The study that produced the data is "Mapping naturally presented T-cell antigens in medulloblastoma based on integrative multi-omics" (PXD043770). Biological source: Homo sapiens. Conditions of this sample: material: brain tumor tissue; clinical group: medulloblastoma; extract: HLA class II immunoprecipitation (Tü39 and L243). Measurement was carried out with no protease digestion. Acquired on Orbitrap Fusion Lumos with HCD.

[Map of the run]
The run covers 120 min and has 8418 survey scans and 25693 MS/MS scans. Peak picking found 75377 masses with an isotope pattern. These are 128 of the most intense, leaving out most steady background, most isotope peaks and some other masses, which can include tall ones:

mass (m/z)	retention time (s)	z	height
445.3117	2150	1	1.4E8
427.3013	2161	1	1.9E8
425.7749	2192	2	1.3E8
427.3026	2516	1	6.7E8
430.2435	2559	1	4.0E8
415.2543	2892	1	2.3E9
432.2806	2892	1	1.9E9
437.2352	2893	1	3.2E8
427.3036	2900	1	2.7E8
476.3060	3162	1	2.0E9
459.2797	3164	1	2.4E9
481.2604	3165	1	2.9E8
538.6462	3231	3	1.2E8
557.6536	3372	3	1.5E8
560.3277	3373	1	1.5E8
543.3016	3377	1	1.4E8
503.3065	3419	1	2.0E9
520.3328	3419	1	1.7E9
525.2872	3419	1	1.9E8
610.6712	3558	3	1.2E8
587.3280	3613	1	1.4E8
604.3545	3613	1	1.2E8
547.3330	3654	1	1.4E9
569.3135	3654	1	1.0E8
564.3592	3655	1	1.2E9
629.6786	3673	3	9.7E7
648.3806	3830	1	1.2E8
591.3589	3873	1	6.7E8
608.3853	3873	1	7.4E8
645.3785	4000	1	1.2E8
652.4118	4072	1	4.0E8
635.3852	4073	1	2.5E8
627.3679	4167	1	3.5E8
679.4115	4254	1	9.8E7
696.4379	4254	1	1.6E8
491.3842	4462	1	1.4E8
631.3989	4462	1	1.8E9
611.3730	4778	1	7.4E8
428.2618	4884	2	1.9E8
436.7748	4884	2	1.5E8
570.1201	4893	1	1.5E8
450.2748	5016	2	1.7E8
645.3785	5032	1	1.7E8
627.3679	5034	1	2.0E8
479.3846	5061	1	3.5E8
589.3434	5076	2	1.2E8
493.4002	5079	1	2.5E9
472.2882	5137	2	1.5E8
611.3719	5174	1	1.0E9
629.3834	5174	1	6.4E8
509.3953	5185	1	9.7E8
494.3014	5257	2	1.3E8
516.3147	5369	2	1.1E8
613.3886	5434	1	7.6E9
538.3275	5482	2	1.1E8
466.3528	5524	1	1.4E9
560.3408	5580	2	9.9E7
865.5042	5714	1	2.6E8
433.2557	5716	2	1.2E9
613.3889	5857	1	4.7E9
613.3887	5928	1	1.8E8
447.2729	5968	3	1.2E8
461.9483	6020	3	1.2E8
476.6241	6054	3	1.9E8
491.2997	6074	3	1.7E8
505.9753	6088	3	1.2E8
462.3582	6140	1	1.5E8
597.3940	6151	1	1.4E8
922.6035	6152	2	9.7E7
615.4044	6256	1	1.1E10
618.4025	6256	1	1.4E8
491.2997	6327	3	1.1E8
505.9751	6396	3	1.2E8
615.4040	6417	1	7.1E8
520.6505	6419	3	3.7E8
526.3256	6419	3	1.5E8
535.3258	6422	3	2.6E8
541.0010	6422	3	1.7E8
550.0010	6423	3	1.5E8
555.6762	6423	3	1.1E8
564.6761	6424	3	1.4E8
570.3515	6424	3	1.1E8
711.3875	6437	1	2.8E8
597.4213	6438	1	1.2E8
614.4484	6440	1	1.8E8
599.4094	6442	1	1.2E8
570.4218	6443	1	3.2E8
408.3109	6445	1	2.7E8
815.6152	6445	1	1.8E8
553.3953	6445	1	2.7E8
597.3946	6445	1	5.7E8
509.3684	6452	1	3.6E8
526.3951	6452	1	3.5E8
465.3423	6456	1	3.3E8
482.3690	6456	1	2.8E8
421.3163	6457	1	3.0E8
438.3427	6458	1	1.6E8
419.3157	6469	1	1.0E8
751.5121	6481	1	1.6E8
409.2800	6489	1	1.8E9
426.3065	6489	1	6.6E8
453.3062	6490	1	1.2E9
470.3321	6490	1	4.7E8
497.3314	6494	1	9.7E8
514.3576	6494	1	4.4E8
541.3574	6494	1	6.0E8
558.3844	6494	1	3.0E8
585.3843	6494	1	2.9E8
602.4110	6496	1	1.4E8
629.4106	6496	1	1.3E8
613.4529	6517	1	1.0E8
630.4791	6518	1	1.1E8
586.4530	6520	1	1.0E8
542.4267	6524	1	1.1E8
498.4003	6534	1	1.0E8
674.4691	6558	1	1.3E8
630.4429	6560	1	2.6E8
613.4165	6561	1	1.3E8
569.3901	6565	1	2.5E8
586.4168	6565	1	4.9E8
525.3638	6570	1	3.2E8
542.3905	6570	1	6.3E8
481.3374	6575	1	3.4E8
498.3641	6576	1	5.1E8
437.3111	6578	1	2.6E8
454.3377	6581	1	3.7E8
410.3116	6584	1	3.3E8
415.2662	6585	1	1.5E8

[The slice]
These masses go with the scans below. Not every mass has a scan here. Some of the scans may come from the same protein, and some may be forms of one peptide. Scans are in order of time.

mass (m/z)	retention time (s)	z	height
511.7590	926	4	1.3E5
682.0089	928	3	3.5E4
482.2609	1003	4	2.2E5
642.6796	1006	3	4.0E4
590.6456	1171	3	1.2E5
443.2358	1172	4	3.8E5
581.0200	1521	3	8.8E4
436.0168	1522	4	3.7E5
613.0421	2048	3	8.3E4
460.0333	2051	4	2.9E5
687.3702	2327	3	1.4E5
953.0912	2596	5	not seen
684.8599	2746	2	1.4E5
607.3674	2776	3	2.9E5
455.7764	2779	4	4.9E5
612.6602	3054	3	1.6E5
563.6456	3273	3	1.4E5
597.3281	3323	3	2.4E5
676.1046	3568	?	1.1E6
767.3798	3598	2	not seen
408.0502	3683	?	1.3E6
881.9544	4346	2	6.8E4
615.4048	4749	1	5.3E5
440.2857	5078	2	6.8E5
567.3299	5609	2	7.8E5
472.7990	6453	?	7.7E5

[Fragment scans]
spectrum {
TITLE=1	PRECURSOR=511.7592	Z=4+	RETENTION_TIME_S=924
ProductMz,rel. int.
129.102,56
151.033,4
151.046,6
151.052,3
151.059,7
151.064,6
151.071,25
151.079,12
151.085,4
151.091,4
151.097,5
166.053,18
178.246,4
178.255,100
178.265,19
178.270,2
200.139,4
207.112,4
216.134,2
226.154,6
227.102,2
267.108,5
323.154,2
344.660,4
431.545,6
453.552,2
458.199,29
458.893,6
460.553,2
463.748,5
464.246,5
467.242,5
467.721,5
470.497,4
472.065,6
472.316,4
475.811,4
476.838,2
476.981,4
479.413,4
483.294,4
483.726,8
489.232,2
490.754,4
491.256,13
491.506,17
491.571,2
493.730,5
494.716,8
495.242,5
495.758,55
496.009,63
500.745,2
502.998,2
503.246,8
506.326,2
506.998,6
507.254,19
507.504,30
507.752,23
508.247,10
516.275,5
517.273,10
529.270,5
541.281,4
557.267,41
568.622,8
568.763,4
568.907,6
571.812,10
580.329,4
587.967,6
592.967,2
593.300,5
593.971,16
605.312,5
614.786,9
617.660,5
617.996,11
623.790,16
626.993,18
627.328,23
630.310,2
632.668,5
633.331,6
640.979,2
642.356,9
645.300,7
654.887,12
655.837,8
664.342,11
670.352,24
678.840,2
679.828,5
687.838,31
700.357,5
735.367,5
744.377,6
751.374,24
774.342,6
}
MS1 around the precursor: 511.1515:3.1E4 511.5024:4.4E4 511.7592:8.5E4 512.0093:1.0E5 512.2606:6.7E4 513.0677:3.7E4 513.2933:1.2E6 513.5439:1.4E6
Proposed peptide: RDGEVIKESKQEHKDVM(ox)
ID confidence: 99%
Also possible: none found
Identified fragments:
- 166.053: y1
- 323.154: y5(2+)
- 458.199: b4
- 458.893: y11(3+)
- 464.246: b8(2+)
- 467.242: b12(3+)
- 495.758: precursor-CH4SO(4+)
- 496.009: precursor-CH4SO(4+) iso1
- 507.254: precursor-H2O(4+)
- 507.504: precursor-NH3(4+)
- 507.752: precursor-NH3(4+) iso1
- 508.247: y4
- 529.270: a5
- 557.267: b5
- 571.812: b10(2+)
- 593.971: b15(3+)
- 614.786: y10-H2O(2+)
- 623.790: y10(2+)
- 626.993: b16(3+)
- 627.328: b11-NH3(2+)
- 642.356: a6
- 645.300: y5
- 655.837: y11-CH4SO(2+)
- 670.352: b6
- 678.840: y11-H2O(2+)
- 687.838: y11(2+)
- 700.357: b12(2+)
- 735.367: y12-H2O(2+)
- 744.377: y12(2+)
- 774.342: y6

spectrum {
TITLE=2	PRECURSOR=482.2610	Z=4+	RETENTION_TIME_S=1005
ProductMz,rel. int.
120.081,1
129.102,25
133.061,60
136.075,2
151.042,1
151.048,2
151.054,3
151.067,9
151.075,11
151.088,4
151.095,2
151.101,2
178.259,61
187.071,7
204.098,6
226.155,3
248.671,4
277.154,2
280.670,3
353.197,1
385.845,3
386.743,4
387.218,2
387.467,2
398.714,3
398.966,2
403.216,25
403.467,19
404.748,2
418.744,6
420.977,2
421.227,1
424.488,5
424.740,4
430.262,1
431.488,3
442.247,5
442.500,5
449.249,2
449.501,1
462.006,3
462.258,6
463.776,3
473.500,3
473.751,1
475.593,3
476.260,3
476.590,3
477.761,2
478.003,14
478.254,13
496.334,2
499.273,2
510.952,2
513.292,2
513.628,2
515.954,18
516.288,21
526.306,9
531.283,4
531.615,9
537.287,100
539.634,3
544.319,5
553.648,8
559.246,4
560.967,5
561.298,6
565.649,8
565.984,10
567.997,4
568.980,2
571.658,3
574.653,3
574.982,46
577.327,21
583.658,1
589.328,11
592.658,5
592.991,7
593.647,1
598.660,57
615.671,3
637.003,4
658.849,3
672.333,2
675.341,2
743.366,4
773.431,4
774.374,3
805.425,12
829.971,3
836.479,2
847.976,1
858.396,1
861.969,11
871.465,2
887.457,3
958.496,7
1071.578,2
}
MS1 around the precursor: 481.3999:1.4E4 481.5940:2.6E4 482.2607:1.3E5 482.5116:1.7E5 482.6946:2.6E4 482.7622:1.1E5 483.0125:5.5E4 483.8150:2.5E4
Proposed peptide: RM(ox)KKYLSKTGREDIAN
ID confidence: 99%
Also possible: none found
Identified fragments:
- 133.061: y1
- 136.075: imm(Y)
- 187.071: y2-NH3
- 204.098: y2
- 277.154: internal YL
- 280.670: b4(2+)
- 353.197: b5-H2O(2+)
- 418.744: b6(2+)
- 462.258: b7(2+)
- 477.761: precursor-H2O(4+)
- 478.003: precursor-NH3(4+)
- 478.254: precursor-NH3(4+) iso1
- 496.334: b4-CH4SO
- 526.306: b8(2+)
- 537.287: b13(3+)
- 574.982: b14(3+)
- 598.660: b15(3+)
- 675.341: y12-NH3(2+)
- 774.374: y7
- 805.425: b13(2+)
- 836.479: b6
- 858.396: y8-NH3
- 861.969: b14(2+)

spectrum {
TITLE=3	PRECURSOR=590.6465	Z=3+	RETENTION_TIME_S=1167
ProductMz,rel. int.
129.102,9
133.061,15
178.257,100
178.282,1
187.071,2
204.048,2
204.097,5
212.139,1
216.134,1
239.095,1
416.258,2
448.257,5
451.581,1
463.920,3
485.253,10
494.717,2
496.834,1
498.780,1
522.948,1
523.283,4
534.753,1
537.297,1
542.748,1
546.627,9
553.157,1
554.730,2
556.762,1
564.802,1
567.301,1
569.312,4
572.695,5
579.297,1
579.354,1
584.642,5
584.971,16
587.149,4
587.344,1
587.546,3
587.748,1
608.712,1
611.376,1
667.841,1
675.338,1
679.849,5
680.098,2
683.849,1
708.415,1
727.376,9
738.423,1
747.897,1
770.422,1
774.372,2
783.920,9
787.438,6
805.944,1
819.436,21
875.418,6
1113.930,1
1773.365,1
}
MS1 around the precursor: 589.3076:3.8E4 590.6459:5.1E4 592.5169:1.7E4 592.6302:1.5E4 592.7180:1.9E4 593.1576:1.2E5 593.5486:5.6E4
Relative to scan 2, this peptide measures about 156.10 Da lighter. The peaks in common include scan 2's y1, y2 and y7. Shifted by that mass, divided by the ion's charge: that scan's b8(2+) to 448.257 (b7(2+) here), b13(2+) to 727.376 (b12(2+) here), b14(2+) to 783.920 (b13(2+) here).
Proposed peptide: M(ox)KKYLSKTGREDIAN
ID confidence: 99%
Also possible: none found
Identified fragments:
- 133.061: y1
- 187.071: y2-NH3
- 204.097: y2
- 212.139: b2-CH4SO
- 448.257: b7(2+)
- 498.780: b8(2+)
- 567.301: b4
- 569.312: precursor-CH4SO(3+)
- 584.642: precursor-H2O(3+)
- 584.971: precursor-NH3(3+)
- 675.338: y12-NH3(2+)
- 683.849: y12(2+)
- 727.376: b12(2+)
- 747.897: y13(2+)
- 774.372: y7
- 783.920: b13(2+)
- 819.436: b14(2+)
- 875.418: y8

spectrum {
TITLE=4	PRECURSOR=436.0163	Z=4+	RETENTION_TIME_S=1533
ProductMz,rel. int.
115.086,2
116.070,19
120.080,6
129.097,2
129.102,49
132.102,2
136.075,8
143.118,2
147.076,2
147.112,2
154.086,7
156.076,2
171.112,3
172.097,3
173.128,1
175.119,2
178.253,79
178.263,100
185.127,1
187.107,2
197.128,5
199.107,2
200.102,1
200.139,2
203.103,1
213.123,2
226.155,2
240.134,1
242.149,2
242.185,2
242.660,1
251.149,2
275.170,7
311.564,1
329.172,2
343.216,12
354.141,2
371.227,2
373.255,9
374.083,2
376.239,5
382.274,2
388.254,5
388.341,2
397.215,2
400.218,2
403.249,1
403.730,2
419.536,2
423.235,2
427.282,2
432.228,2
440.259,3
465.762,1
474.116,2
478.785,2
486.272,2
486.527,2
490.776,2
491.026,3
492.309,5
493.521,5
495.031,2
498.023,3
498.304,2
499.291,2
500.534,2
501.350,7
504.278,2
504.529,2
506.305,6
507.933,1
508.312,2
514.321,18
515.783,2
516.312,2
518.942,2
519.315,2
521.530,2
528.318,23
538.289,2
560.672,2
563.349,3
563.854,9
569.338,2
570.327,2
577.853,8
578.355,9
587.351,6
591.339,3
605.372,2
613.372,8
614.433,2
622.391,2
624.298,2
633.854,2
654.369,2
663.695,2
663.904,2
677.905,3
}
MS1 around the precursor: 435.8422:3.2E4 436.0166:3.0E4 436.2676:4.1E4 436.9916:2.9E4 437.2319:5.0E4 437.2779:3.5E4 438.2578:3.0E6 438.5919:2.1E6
Proposed peptide: ALREKRTTVVAQLKQ
ID confidence: 90%
Also possible: none found
Identified fragments:
- 147.076: y1
- 185.127: b2
- 275.170: y2
- 371.227: y3-NH3
- 388.254: y3
- 478.785: b8(2+)
- 498.304: y4-H2O
- 499.291: y4-NH3
- 516.312: y4
- 519.315: b9-H2O(2+)
- 528.318: b9(2+)
- 569.338: b10-NH3(2+)
- 570.327: y5-NH3
- 577.853: b10(2+)
- 578.355: b10(2+) iso1
- 587.351: y5
- 613.372: b11(2+)

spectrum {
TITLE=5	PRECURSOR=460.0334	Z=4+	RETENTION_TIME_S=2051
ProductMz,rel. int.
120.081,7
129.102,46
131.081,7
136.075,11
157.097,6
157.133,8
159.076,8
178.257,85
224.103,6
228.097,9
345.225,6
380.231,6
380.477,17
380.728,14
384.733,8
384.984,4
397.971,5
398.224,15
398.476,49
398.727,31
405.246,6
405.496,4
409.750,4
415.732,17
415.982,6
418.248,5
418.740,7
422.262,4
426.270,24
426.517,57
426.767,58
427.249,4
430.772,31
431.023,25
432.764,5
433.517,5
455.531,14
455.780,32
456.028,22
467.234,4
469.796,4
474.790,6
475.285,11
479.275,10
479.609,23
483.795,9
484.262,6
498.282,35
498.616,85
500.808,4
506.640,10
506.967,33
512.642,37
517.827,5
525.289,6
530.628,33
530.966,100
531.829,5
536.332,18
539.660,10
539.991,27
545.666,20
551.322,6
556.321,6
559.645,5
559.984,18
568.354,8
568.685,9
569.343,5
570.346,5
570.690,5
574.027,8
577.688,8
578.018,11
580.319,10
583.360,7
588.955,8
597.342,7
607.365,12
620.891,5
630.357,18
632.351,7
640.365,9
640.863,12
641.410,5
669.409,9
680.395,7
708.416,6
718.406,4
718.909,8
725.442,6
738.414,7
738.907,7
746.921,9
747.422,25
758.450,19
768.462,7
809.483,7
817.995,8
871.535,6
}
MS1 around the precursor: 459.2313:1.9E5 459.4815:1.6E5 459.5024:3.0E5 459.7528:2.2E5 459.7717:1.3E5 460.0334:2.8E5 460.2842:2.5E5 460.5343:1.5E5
Proposed peptide: QQRAIKQIIKGRDVIA
ID confidence: 99%
Also possible: none found
Identified fragments:
- 418.248: b7-H2O(2+)
- 418.740: b7-NH3(2+)
- 422.262: b11(3+)
- 427.249: b7(2+)
- 455.531: precursor-H2O(4+)
- 455.780: precursor-NH3(4+)
- 456.028: precursor-NH3(4+) iso1
- 467.234: b4-NH3
- 474.790: b8-H2O(2+)
- 475.285: b8-NH3(2+)
- 483.795: b8(2+)
- 484.262: b4
- 512.642: b13(3+)
- 531.829: b9-NH3(2+)
- 545.666: b14(3+)
- 580.319: b5-NH3
- 583.360: b15(3+)
- 597.342: b5
- 620.891: y11(2+)
- 630.357: y6
- 708.416: b6-NH3
- 725.442: b6
- 758.450: y7
- 768.462: b13(2+)
- 809.483: b14-NH3(2+)
- 817.995: b14(2+)
- 871.535: y8

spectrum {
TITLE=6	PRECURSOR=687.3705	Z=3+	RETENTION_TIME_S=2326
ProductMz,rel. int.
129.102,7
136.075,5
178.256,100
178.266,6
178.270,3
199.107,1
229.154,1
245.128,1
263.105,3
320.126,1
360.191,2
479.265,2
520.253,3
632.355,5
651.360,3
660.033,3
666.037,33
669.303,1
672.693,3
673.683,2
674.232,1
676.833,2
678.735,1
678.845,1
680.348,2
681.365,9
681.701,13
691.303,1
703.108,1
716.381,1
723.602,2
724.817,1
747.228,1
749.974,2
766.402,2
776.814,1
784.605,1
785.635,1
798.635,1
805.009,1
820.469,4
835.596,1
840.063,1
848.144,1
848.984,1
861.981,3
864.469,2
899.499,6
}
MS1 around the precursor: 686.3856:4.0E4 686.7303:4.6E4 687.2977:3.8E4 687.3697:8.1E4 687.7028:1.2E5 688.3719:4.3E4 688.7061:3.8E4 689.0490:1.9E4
Proposed peptide: unidentified

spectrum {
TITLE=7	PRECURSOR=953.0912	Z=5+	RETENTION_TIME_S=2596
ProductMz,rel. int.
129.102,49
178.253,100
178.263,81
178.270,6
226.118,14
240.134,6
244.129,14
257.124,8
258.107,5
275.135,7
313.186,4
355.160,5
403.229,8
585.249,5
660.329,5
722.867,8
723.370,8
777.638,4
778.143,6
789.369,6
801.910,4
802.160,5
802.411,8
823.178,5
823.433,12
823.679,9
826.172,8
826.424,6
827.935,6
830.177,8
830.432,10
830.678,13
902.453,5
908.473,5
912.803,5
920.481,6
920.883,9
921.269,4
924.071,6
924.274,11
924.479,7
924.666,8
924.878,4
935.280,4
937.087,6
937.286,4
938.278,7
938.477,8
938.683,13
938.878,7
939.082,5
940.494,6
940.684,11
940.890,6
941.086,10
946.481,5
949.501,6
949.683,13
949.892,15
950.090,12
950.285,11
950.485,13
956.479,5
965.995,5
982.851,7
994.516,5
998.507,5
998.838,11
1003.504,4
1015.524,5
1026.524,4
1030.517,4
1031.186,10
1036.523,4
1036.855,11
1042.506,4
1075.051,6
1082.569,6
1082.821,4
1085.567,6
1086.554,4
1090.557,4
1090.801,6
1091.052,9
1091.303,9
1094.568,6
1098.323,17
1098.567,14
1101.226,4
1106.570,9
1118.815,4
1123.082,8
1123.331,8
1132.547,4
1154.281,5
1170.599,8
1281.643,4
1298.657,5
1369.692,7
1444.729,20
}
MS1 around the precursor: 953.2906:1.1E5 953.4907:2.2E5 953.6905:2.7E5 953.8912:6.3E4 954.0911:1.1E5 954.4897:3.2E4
Proposed peptide: unassigned

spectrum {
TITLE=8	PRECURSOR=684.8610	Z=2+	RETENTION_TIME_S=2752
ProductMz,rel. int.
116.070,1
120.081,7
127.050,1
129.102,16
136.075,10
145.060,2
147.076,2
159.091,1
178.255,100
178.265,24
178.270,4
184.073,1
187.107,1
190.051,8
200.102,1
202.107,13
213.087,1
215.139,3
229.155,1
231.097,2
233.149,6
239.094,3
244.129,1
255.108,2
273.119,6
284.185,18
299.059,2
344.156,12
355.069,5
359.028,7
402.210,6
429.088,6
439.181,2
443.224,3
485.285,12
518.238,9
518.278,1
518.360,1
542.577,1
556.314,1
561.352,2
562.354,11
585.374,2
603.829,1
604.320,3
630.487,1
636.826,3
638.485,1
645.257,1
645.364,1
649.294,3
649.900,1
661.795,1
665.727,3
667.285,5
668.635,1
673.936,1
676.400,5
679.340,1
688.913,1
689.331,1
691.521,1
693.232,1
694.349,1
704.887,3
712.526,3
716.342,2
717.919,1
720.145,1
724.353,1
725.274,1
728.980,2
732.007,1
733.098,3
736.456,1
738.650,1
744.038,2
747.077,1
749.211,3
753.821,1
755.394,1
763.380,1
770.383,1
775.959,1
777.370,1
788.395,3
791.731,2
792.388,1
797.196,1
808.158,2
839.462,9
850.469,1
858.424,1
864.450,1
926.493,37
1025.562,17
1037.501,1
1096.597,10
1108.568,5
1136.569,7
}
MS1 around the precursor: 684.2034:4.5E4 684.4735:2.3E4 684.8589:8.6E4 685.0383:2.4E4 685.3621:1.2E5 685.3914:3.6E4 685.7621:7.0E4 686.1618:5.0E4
Proposed peptide: GSQAVSYTRSVTL
ID confidence: 99%
Also possible: none found
Identified fragments:
- 127.050: b2-H2O
- 136.075: imm(Y)
- 145.060: b2
- 215.139: y2-H2O
- 233.149: y2
- 255.108: b3-H2O
- 273.119: b3
- 344.156: b4
- 443.224: b5
- 603.829: y11-H2O(2+)
- 604.320: y11-NH3(2+)
- 676.400: y6
- 839.462: y7
- 926.493: y8
- 1025.562: y9
- 1037.501: b10
- 1096.597: y10
- 1108.568: a11
- 1136.569: b11

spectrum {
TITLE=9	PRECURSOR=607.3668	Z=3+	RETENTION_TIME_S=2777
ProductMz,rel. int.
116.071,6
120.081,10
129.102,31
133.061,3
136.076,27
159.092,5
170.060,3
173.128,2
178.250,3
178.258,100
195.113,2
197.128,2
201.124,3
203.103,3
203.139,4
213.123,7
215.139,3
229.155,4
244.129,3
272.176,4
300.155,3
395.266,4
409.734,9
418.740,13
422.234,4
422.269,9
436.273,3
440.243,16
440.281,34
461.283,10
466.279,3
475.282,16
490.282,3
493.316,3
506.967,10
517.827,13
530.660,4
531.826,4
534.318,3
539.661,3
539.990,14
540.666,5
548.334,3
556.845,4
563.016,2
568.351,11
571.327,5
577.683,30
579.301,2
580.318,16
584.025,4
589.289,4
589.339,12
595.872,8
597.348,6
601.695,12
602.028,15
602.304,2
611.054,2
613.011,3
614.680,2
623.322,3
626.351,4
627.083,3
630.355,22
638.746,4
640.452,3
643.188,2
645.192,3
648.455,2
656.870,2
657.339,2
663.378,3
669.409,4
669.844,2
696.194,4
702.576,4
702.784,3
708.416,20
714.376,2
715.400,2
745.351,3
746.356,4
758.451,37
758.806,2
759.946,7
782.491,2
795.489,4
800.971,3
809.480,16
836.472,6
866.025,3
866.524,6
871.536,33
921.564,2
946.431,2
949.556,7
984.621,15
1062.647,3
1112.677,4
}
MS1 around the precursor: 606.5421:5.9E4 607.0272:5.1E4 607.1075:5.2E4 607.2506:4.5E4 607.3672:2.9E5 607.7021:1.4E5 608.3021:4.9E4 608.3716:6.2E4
Against scan 5, this peptide measures about 17.03 Da lighter. Recurring here: that scan's y6, y7 and y8. Moved by the same mass, divided by the ion's charge: that scan's b5 to 580.318, b6 to 708.416, b7(2+) to 418.740, b8(2+) to 475.282, b13(2+) to 759.946.
Proposed peptide: (pyro)-QQRAIKQIIKGRDVIA
ID confidence: 99%
Also possible: none found
Identified fragments:
- 203.139: y2
- 409.734: b7-H2O(2+)
- 418.740: b7(2+)
- 436.273: y8(2+)
- 466.279: b8-H2O(2+)
- 475.282: b8(2+)
- 531.826: b9(2+)
- 548.334: y10-NH3(2+)
- 556.845: y10(2+)
- 580.318: b5
- 595.872: b10(2+)
- 601.695: precursor-NH3(3+)
- 602.028: precursor-NH3(3+) iso1
- 630.355: y6
- 708.416: b6
- 758.451: y7
- 759.946: b13(2+)
- 782.491: y14-NH3(2+)
- 800.971: b14-NH3(2+)
- 809.480: b14(2+)
- 836.472: b7
- 866.025: b15(2+)
- 866.524: b15(2+) iso1
- 871.536: y8
- 921.564: a8
- 949.556: b8
- 984.621: y9
- 1062.647: b9
- 1112.677: y10

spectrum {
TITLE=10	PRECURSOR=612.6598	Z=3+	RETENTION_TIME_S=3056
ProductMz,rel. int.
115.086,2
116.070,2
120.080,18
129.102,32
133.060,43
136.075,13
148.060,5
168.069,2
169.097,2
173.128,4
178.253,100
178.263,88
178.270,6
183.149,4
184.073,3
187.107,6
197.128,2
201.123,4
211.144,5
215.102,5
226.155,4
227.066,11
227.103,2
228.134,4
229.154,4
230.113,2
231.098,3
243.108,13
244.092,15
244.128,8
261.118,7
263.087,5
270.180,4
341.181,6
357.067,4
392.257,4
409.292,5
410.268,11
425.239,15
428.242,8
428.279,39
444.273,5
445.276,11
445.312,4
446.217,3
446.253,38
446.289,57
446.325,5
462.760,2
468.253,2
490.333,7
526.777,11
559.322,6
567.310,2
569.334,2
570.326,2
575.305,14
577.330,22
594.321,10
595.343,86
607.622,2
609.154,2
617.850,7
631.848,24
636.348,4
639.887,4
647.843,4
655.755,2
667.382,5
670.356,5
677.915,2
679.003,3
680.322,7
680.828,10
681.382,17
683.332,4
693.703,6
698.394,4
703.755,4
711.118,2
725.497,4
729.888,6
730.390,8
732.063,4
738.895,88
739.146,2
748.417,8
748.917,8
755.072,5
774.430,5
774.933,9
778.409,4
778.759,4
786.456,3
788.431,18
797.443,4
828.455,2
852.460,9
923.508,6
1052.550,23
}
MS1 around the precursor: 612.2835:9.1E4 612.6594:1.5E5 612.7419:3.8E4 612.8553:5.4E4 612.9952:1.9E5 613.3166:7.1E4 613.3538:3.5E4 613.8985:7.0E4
Proposed peptide: KPVNTFVHEPLVDVQN
ID confidence: 99%
Also possible: none found
Identified fragments:
- 120.080: imm(F)
- 133.060: y1
- 226.155: b2
- 243.108: y2-H2O
- 244.092: y2-NH3
- 261.118: y2
- 425.239: internal PLVD
- 526.777: b9(2+)
- 575.305: b10(2+)
- 631.848: b11(2+)
- 670.356: b6-NH3
- 681.382: b12(2+)
- 729.888: b13-H2O(2+)
- 730.390: b13-H2O(2+) iso1
- 738.895: b13(2+)
- 786.456: b7
- 788.431: b14(2+)
- 852.460: b15(2+)
- 923.508: b8
- 1052.550: b9

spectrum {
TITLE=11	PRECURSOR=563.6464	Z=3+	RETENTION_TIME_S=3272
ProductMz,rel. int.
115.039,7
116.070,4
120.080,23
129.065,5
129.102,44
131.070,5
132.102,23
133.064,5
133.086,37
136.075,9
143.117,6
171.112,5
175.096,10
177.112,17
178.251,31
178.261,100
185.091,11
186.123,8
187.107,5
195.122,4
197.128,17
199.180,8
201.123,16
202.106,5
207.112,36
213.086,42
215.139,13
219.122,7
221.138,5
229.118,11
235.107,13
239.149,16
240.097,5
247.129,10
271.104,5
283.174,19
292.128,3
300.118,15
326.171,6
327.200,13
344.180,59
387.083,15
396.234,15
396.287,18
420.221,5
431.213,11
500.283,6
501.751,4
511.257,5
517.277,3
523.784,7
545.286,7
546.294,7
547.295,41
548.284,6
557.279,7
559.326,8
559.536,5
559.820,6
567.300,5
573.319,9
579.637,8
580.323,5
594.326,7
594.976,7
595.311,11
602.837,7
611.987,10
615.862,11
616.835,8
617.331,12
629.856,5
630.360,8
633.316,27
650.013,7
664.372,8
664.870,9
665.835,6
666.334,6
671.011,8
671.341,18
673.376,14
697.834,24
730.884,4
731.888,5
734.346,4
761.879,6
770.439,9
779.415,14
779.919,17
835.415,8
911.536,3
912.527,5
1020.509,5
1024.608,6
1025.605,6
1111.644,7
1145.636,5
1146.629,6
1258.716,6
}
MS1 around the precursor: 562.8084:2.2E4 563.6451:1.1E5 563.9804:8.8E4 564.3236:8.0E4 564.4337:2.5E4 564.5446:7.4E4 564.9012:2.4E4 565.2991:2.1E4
Proposed peptide: SFGKQGEKAVLLSPDL
ID confidence: 99%
Also possible: none found
Identified fragments:
- 120.080: imm(F)
- 132.102: y1
- 207.112: a2
- 229.118: y2-H2O
- 235.107: b2
- 247.129: y2
- 292.128: b3
- 300.118: internal SPD
- 326.171: y3-H2O
- 344.180: y3
- 420.221: b4
- 431.213: y4
- 548.284: b5
- 573.319: b11(2+)
- 629.856: b12(2+)
- 630.360: b12(2+) iso1
- 664.372: b13-H2O(2+)
- 664.870: b13-NH3(2+)
- 673.376: b13(2+)
- 734.346: b7
- 779.415: b15(2+)
- 779.919: b15(2+) iso1
- 1145.636: b11
- 1258.716: b12

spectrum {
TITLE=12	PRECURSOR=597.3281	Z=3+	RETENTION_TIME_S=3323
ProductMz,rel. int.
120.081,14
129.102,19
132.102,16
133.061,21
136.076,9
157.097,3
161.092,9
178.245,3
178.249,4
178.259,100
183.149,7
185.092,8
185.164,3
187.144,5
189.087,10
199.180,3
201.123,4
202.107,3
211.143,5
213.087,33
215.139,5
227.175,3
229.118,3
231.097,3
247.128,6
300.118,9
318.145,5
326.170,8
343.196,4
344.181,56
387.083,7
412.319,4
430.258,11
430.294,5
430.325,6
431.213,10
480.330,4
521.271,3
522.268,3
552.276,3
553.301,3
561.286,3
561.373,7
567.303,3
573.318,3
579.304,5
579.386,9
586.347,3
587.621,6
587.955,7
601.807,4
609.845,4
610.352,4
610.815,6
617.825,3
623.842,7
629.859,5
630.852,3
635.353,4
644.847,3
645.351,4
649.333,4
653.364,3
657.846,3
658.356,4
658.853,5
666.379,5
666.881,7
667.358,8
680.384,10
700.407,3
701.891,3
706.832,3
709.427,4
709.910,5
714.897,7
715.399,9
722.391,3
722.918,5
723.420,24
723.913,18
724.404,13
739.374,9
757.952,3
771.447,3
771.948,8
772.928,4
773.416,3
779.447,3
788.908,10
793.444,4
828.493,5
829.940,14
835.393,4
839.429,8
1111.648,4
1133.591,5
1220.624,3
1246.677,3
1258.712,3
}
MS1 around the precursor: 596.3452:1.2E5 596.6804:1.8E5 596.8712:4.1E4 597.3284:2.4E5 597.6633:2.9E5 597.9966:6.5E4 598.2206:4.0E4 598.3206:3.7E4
Relative to scan 11, this peptide measures about 101.05 Da heavier. The peaks in common include scan 11's y1, y2, y3 and y4. Shifted by that mass, divided by the ion's charge: scan 11's b4 to 521.271 (b5 here), b5 to 649.333 (b6 here), b7 to 835.393 (b8 here), b11 to 1246.677 (b12 here), b11(2+) to 623.842 (b12(2+) here).
Proposed peptide: TSFGKQGEKAVLLSPDL
ID confidence: 99%
Also possible: none found
Identified fragments:
- 120.081: imm(F)
- 132.102: y1
- 161.092: a2
- 189.087: b2
- 229.118: y2-H2O
- 247.128: y2
- 300.118: internal SPD
- 318.145: b3-H2O
- 326.170: y3-H2O
- 344.181: y3
- 431.213: y4
- 521.271: b5
- 567.303: b11(2+)
- 623.842: b12(2+)
- 635.353: y12(2+)
- 649.333: b6
- 680.384: b13(2+)
- 714.897: b14-H2O(2+)
- 715.399: b14-H2O(2+) iso1
- 829.940: b16(2+)
- 835.393: b8
- 1133.591: b11
- 1246.677: b12

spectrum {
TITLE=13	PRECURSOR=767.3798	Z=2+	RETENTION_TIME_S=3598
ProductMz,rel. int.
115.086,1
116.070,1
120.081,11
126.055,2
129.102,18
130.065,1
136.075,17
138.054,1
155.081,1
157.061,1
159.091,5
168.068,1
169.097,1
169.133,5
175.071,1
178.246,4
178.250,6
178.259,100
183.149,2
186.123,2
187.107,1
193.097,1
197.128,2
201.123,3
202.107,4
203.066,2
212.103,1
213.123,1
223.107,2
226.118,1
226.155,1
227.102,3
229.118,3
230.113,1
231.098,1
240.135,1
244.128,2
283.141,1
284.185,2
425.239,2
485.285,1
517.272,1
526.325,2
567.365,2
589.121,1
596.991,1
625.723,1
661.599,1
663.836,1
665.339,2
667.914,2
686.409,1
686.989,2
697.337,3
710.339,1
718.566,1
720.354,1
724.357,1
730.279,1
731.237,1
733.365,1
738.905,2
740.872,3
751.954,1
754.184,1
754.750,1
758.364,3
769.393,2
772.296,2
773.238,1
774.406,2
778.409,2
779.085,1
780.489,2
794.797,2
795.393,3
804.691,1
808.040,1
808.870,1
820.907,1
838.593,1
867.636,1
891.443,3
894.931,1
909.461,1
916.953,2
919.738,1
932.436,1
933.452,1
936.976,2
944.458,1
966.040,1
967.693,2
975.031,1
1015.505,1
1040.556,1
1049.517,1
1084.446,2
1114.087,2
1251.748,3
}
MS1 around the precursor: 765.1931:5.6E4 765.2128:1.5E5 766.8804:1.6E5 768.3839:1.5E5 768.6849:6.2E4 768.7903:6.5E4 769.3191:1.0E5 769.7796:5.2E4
Proposed peptide: unassigned

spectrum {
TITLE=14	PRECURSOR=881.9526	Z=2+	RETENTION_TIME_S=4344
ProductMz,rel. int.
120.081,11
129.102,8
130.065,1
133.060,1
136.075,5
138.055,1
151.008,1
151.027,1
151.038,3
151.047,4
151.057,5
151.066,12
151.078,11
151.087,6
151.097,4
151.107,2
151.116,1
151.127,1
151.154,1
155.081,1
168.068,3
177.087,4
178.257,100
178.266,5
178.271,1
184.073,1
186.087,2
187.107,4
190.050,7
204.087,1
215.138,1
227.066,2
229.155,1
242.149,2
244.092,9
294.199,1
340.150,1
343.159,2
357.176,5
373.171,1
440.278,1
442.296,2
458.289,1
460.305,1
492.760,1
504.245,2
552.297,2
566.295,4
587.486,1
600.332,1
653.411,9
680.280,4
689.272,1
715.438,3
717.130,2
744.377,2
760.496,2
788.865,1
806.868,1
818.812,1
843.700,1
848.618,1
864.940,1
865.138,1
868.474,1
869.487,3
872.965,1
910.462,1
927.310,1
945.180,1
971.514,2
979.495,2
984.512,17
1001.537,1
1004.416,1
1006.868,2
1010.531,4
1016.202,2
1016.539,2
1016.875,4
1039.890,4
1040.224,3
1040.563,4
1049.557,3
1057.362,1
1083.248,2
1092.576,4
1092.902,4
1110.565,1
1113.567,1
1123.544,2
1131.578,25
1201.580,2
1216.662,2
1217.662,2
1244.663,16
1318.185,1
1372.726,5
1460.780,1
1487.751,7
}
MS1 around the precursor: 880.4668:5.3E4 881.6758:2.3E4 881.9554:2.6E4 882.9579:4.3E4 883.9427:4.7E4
Proposed peptide: ANIRVVSEDFLQDVSA
ID confidence: 99%
Also possible: none found
Identified fragments:
- 120.081: imm(F)
- 177.087: y2
- 186.087: b2
- 343.159: internal QDV
- 357.176: internal LQD
- 373.171: y4-H2O
- 492.760: b9(2+)
- 504.245: internal DFLQ
- 566.295: b10(2+)
- 653.411: b6
- 744.377: b13(2+)
- 869.487: b8
- 984.512: b9
- 1113.567: b10-H2O
- 1131.578: b10
- 1216.662: a11
- 1217.662: a11 iso1
- 1244.663: b11
- 1372.726: b12
- 1487.751: b13

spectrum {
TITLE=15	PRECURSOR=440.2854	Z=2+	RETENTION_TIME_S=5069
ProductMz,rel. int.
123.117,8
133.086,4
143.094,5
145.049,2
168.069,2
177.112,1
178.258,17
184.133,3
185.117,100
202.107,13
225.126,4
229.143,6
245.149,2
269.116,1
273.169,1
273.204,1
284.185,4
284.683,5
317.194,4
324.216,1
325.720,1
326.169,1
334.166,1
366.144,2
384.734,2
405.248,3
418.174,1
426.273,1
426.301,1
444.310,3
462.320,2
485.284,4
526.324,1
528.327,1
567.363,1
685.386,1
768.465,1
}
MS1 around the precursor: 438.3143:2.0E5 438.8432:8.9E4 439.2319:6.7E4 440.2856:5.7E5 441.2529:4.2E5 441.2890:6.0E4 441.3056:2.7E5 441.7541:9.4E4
Proposed peptide: unassigned

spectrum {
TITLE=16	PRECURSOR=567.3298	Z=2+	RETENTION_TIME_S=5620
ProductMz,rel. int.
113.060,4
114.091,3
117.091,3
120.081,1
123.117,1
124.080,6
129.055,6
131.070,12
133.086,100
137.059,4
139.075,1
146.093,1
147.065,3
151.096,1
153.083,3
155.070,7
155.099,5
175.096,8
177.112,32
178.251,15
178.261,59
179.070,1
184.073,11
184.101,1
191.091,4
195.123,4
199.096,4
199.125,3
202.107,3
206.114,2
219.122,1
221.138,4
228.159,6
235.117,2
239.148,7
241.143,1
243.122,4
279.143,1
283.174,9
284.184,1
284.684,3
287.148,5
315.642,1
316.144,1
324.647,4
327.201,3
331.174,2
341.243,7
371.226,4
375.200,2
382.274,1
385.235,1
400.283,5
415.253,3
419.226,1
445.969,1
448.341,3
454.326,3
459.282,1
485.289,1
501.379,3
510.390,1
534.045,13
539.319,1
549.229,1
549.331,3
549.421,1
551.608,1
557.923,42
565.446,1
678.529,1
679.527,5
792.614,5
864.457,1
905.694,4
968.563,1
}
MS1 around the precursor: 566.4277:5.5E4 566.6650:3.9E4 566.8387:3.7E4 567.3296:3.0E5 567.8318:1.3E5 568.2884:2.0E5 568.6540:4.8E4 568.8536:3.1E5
Proposed peptide: not identified

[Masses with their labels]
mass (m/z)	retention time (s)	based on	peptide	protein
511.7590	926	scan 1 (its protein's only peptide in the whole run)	RDGEVIKESKQEHKDVM(ox)	GFAP (rests on one peptide)
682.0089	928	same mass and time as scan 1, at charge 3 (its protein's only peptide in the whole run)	RDGEVIKESKQEHKDVM(ox)	GFAP (rests on one peptide)
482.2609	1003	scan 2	RM(ox)KKYLSKTGREDIAN	ACO2
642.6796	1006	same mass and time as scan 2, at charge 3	RM(ox)KKYLSKTGREDIAN	ACO2
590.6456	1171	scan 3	M(ox)KKYLSKTGREDIAN	ACO2
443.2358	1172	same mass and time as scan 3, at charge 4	M(ox)KKYLSKTGREDIAN	ACO2
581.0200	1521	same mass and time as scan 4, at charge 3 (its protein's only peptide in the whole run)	ALREKRTTVVAQLKQ	EIF3E (rests on one peptide)
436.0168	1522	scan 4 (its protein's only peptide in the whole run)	ALREKRTTVVAQLKQ	EIF3E (rests on one peptide)
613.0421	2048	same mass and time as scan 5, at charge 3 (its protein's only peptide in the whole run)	QQRAIKQIIKGRDVIA	EIF4A3 (rests on one peptide)
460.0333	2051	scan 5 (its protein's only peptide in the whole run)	QQRAIKQIIKGRDVIA	EIF4A3 (rests on one peptide)
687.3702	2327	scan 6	unassigned	-
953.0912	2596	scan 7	unassigned	-
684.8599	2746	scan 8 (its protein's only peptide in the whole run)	GSQAVSYTRSVTL	FCGBP (rests on one peptide)
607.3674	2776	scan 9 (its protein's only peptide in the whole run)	(pyro)-QQRAIKQIIKGRDVIA	EIF4A3 (rests on one peptide)
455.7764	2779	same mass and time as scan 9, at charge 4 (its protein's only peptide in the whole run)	(pyro)-QQRAIKQIIKGRDVIA	EIF4A3 (rests on one peptide)
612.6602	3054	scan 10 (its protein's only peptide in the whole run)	KPVNTFVHEPLVDVQN	RNASE1 (rests on one peptide)
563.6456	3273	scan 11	SFGKQGEKAVLLSPDL	MAMDC2
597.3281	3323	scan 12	TSFGKQGEKAVLLSPDL	MAMDC2
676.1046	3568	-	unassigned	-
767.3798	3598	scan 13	unassigned	-
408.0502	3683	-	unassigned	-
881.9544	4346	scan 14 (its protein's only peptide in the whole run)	ANIRVVSEDFLQDVSA	PARP1 (rests on one peptide)
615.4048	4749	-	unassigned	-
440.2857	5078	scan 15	unassigned	-
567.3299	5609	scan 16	unassigned	-
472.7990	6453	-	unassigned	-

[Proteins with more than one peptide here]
- Scans 2 and 3: 2 peptides of Aconitate hydratase, mitochondrial (ACO2, Q99798). These scans cover residues 302-317 of its 780 residues.
- Scans 11 and 12: 2 peptides of MAM domain-containing protein 2 (MAMDC2, Q7Z304). These scans cover residues 57-73 of its 686 residues.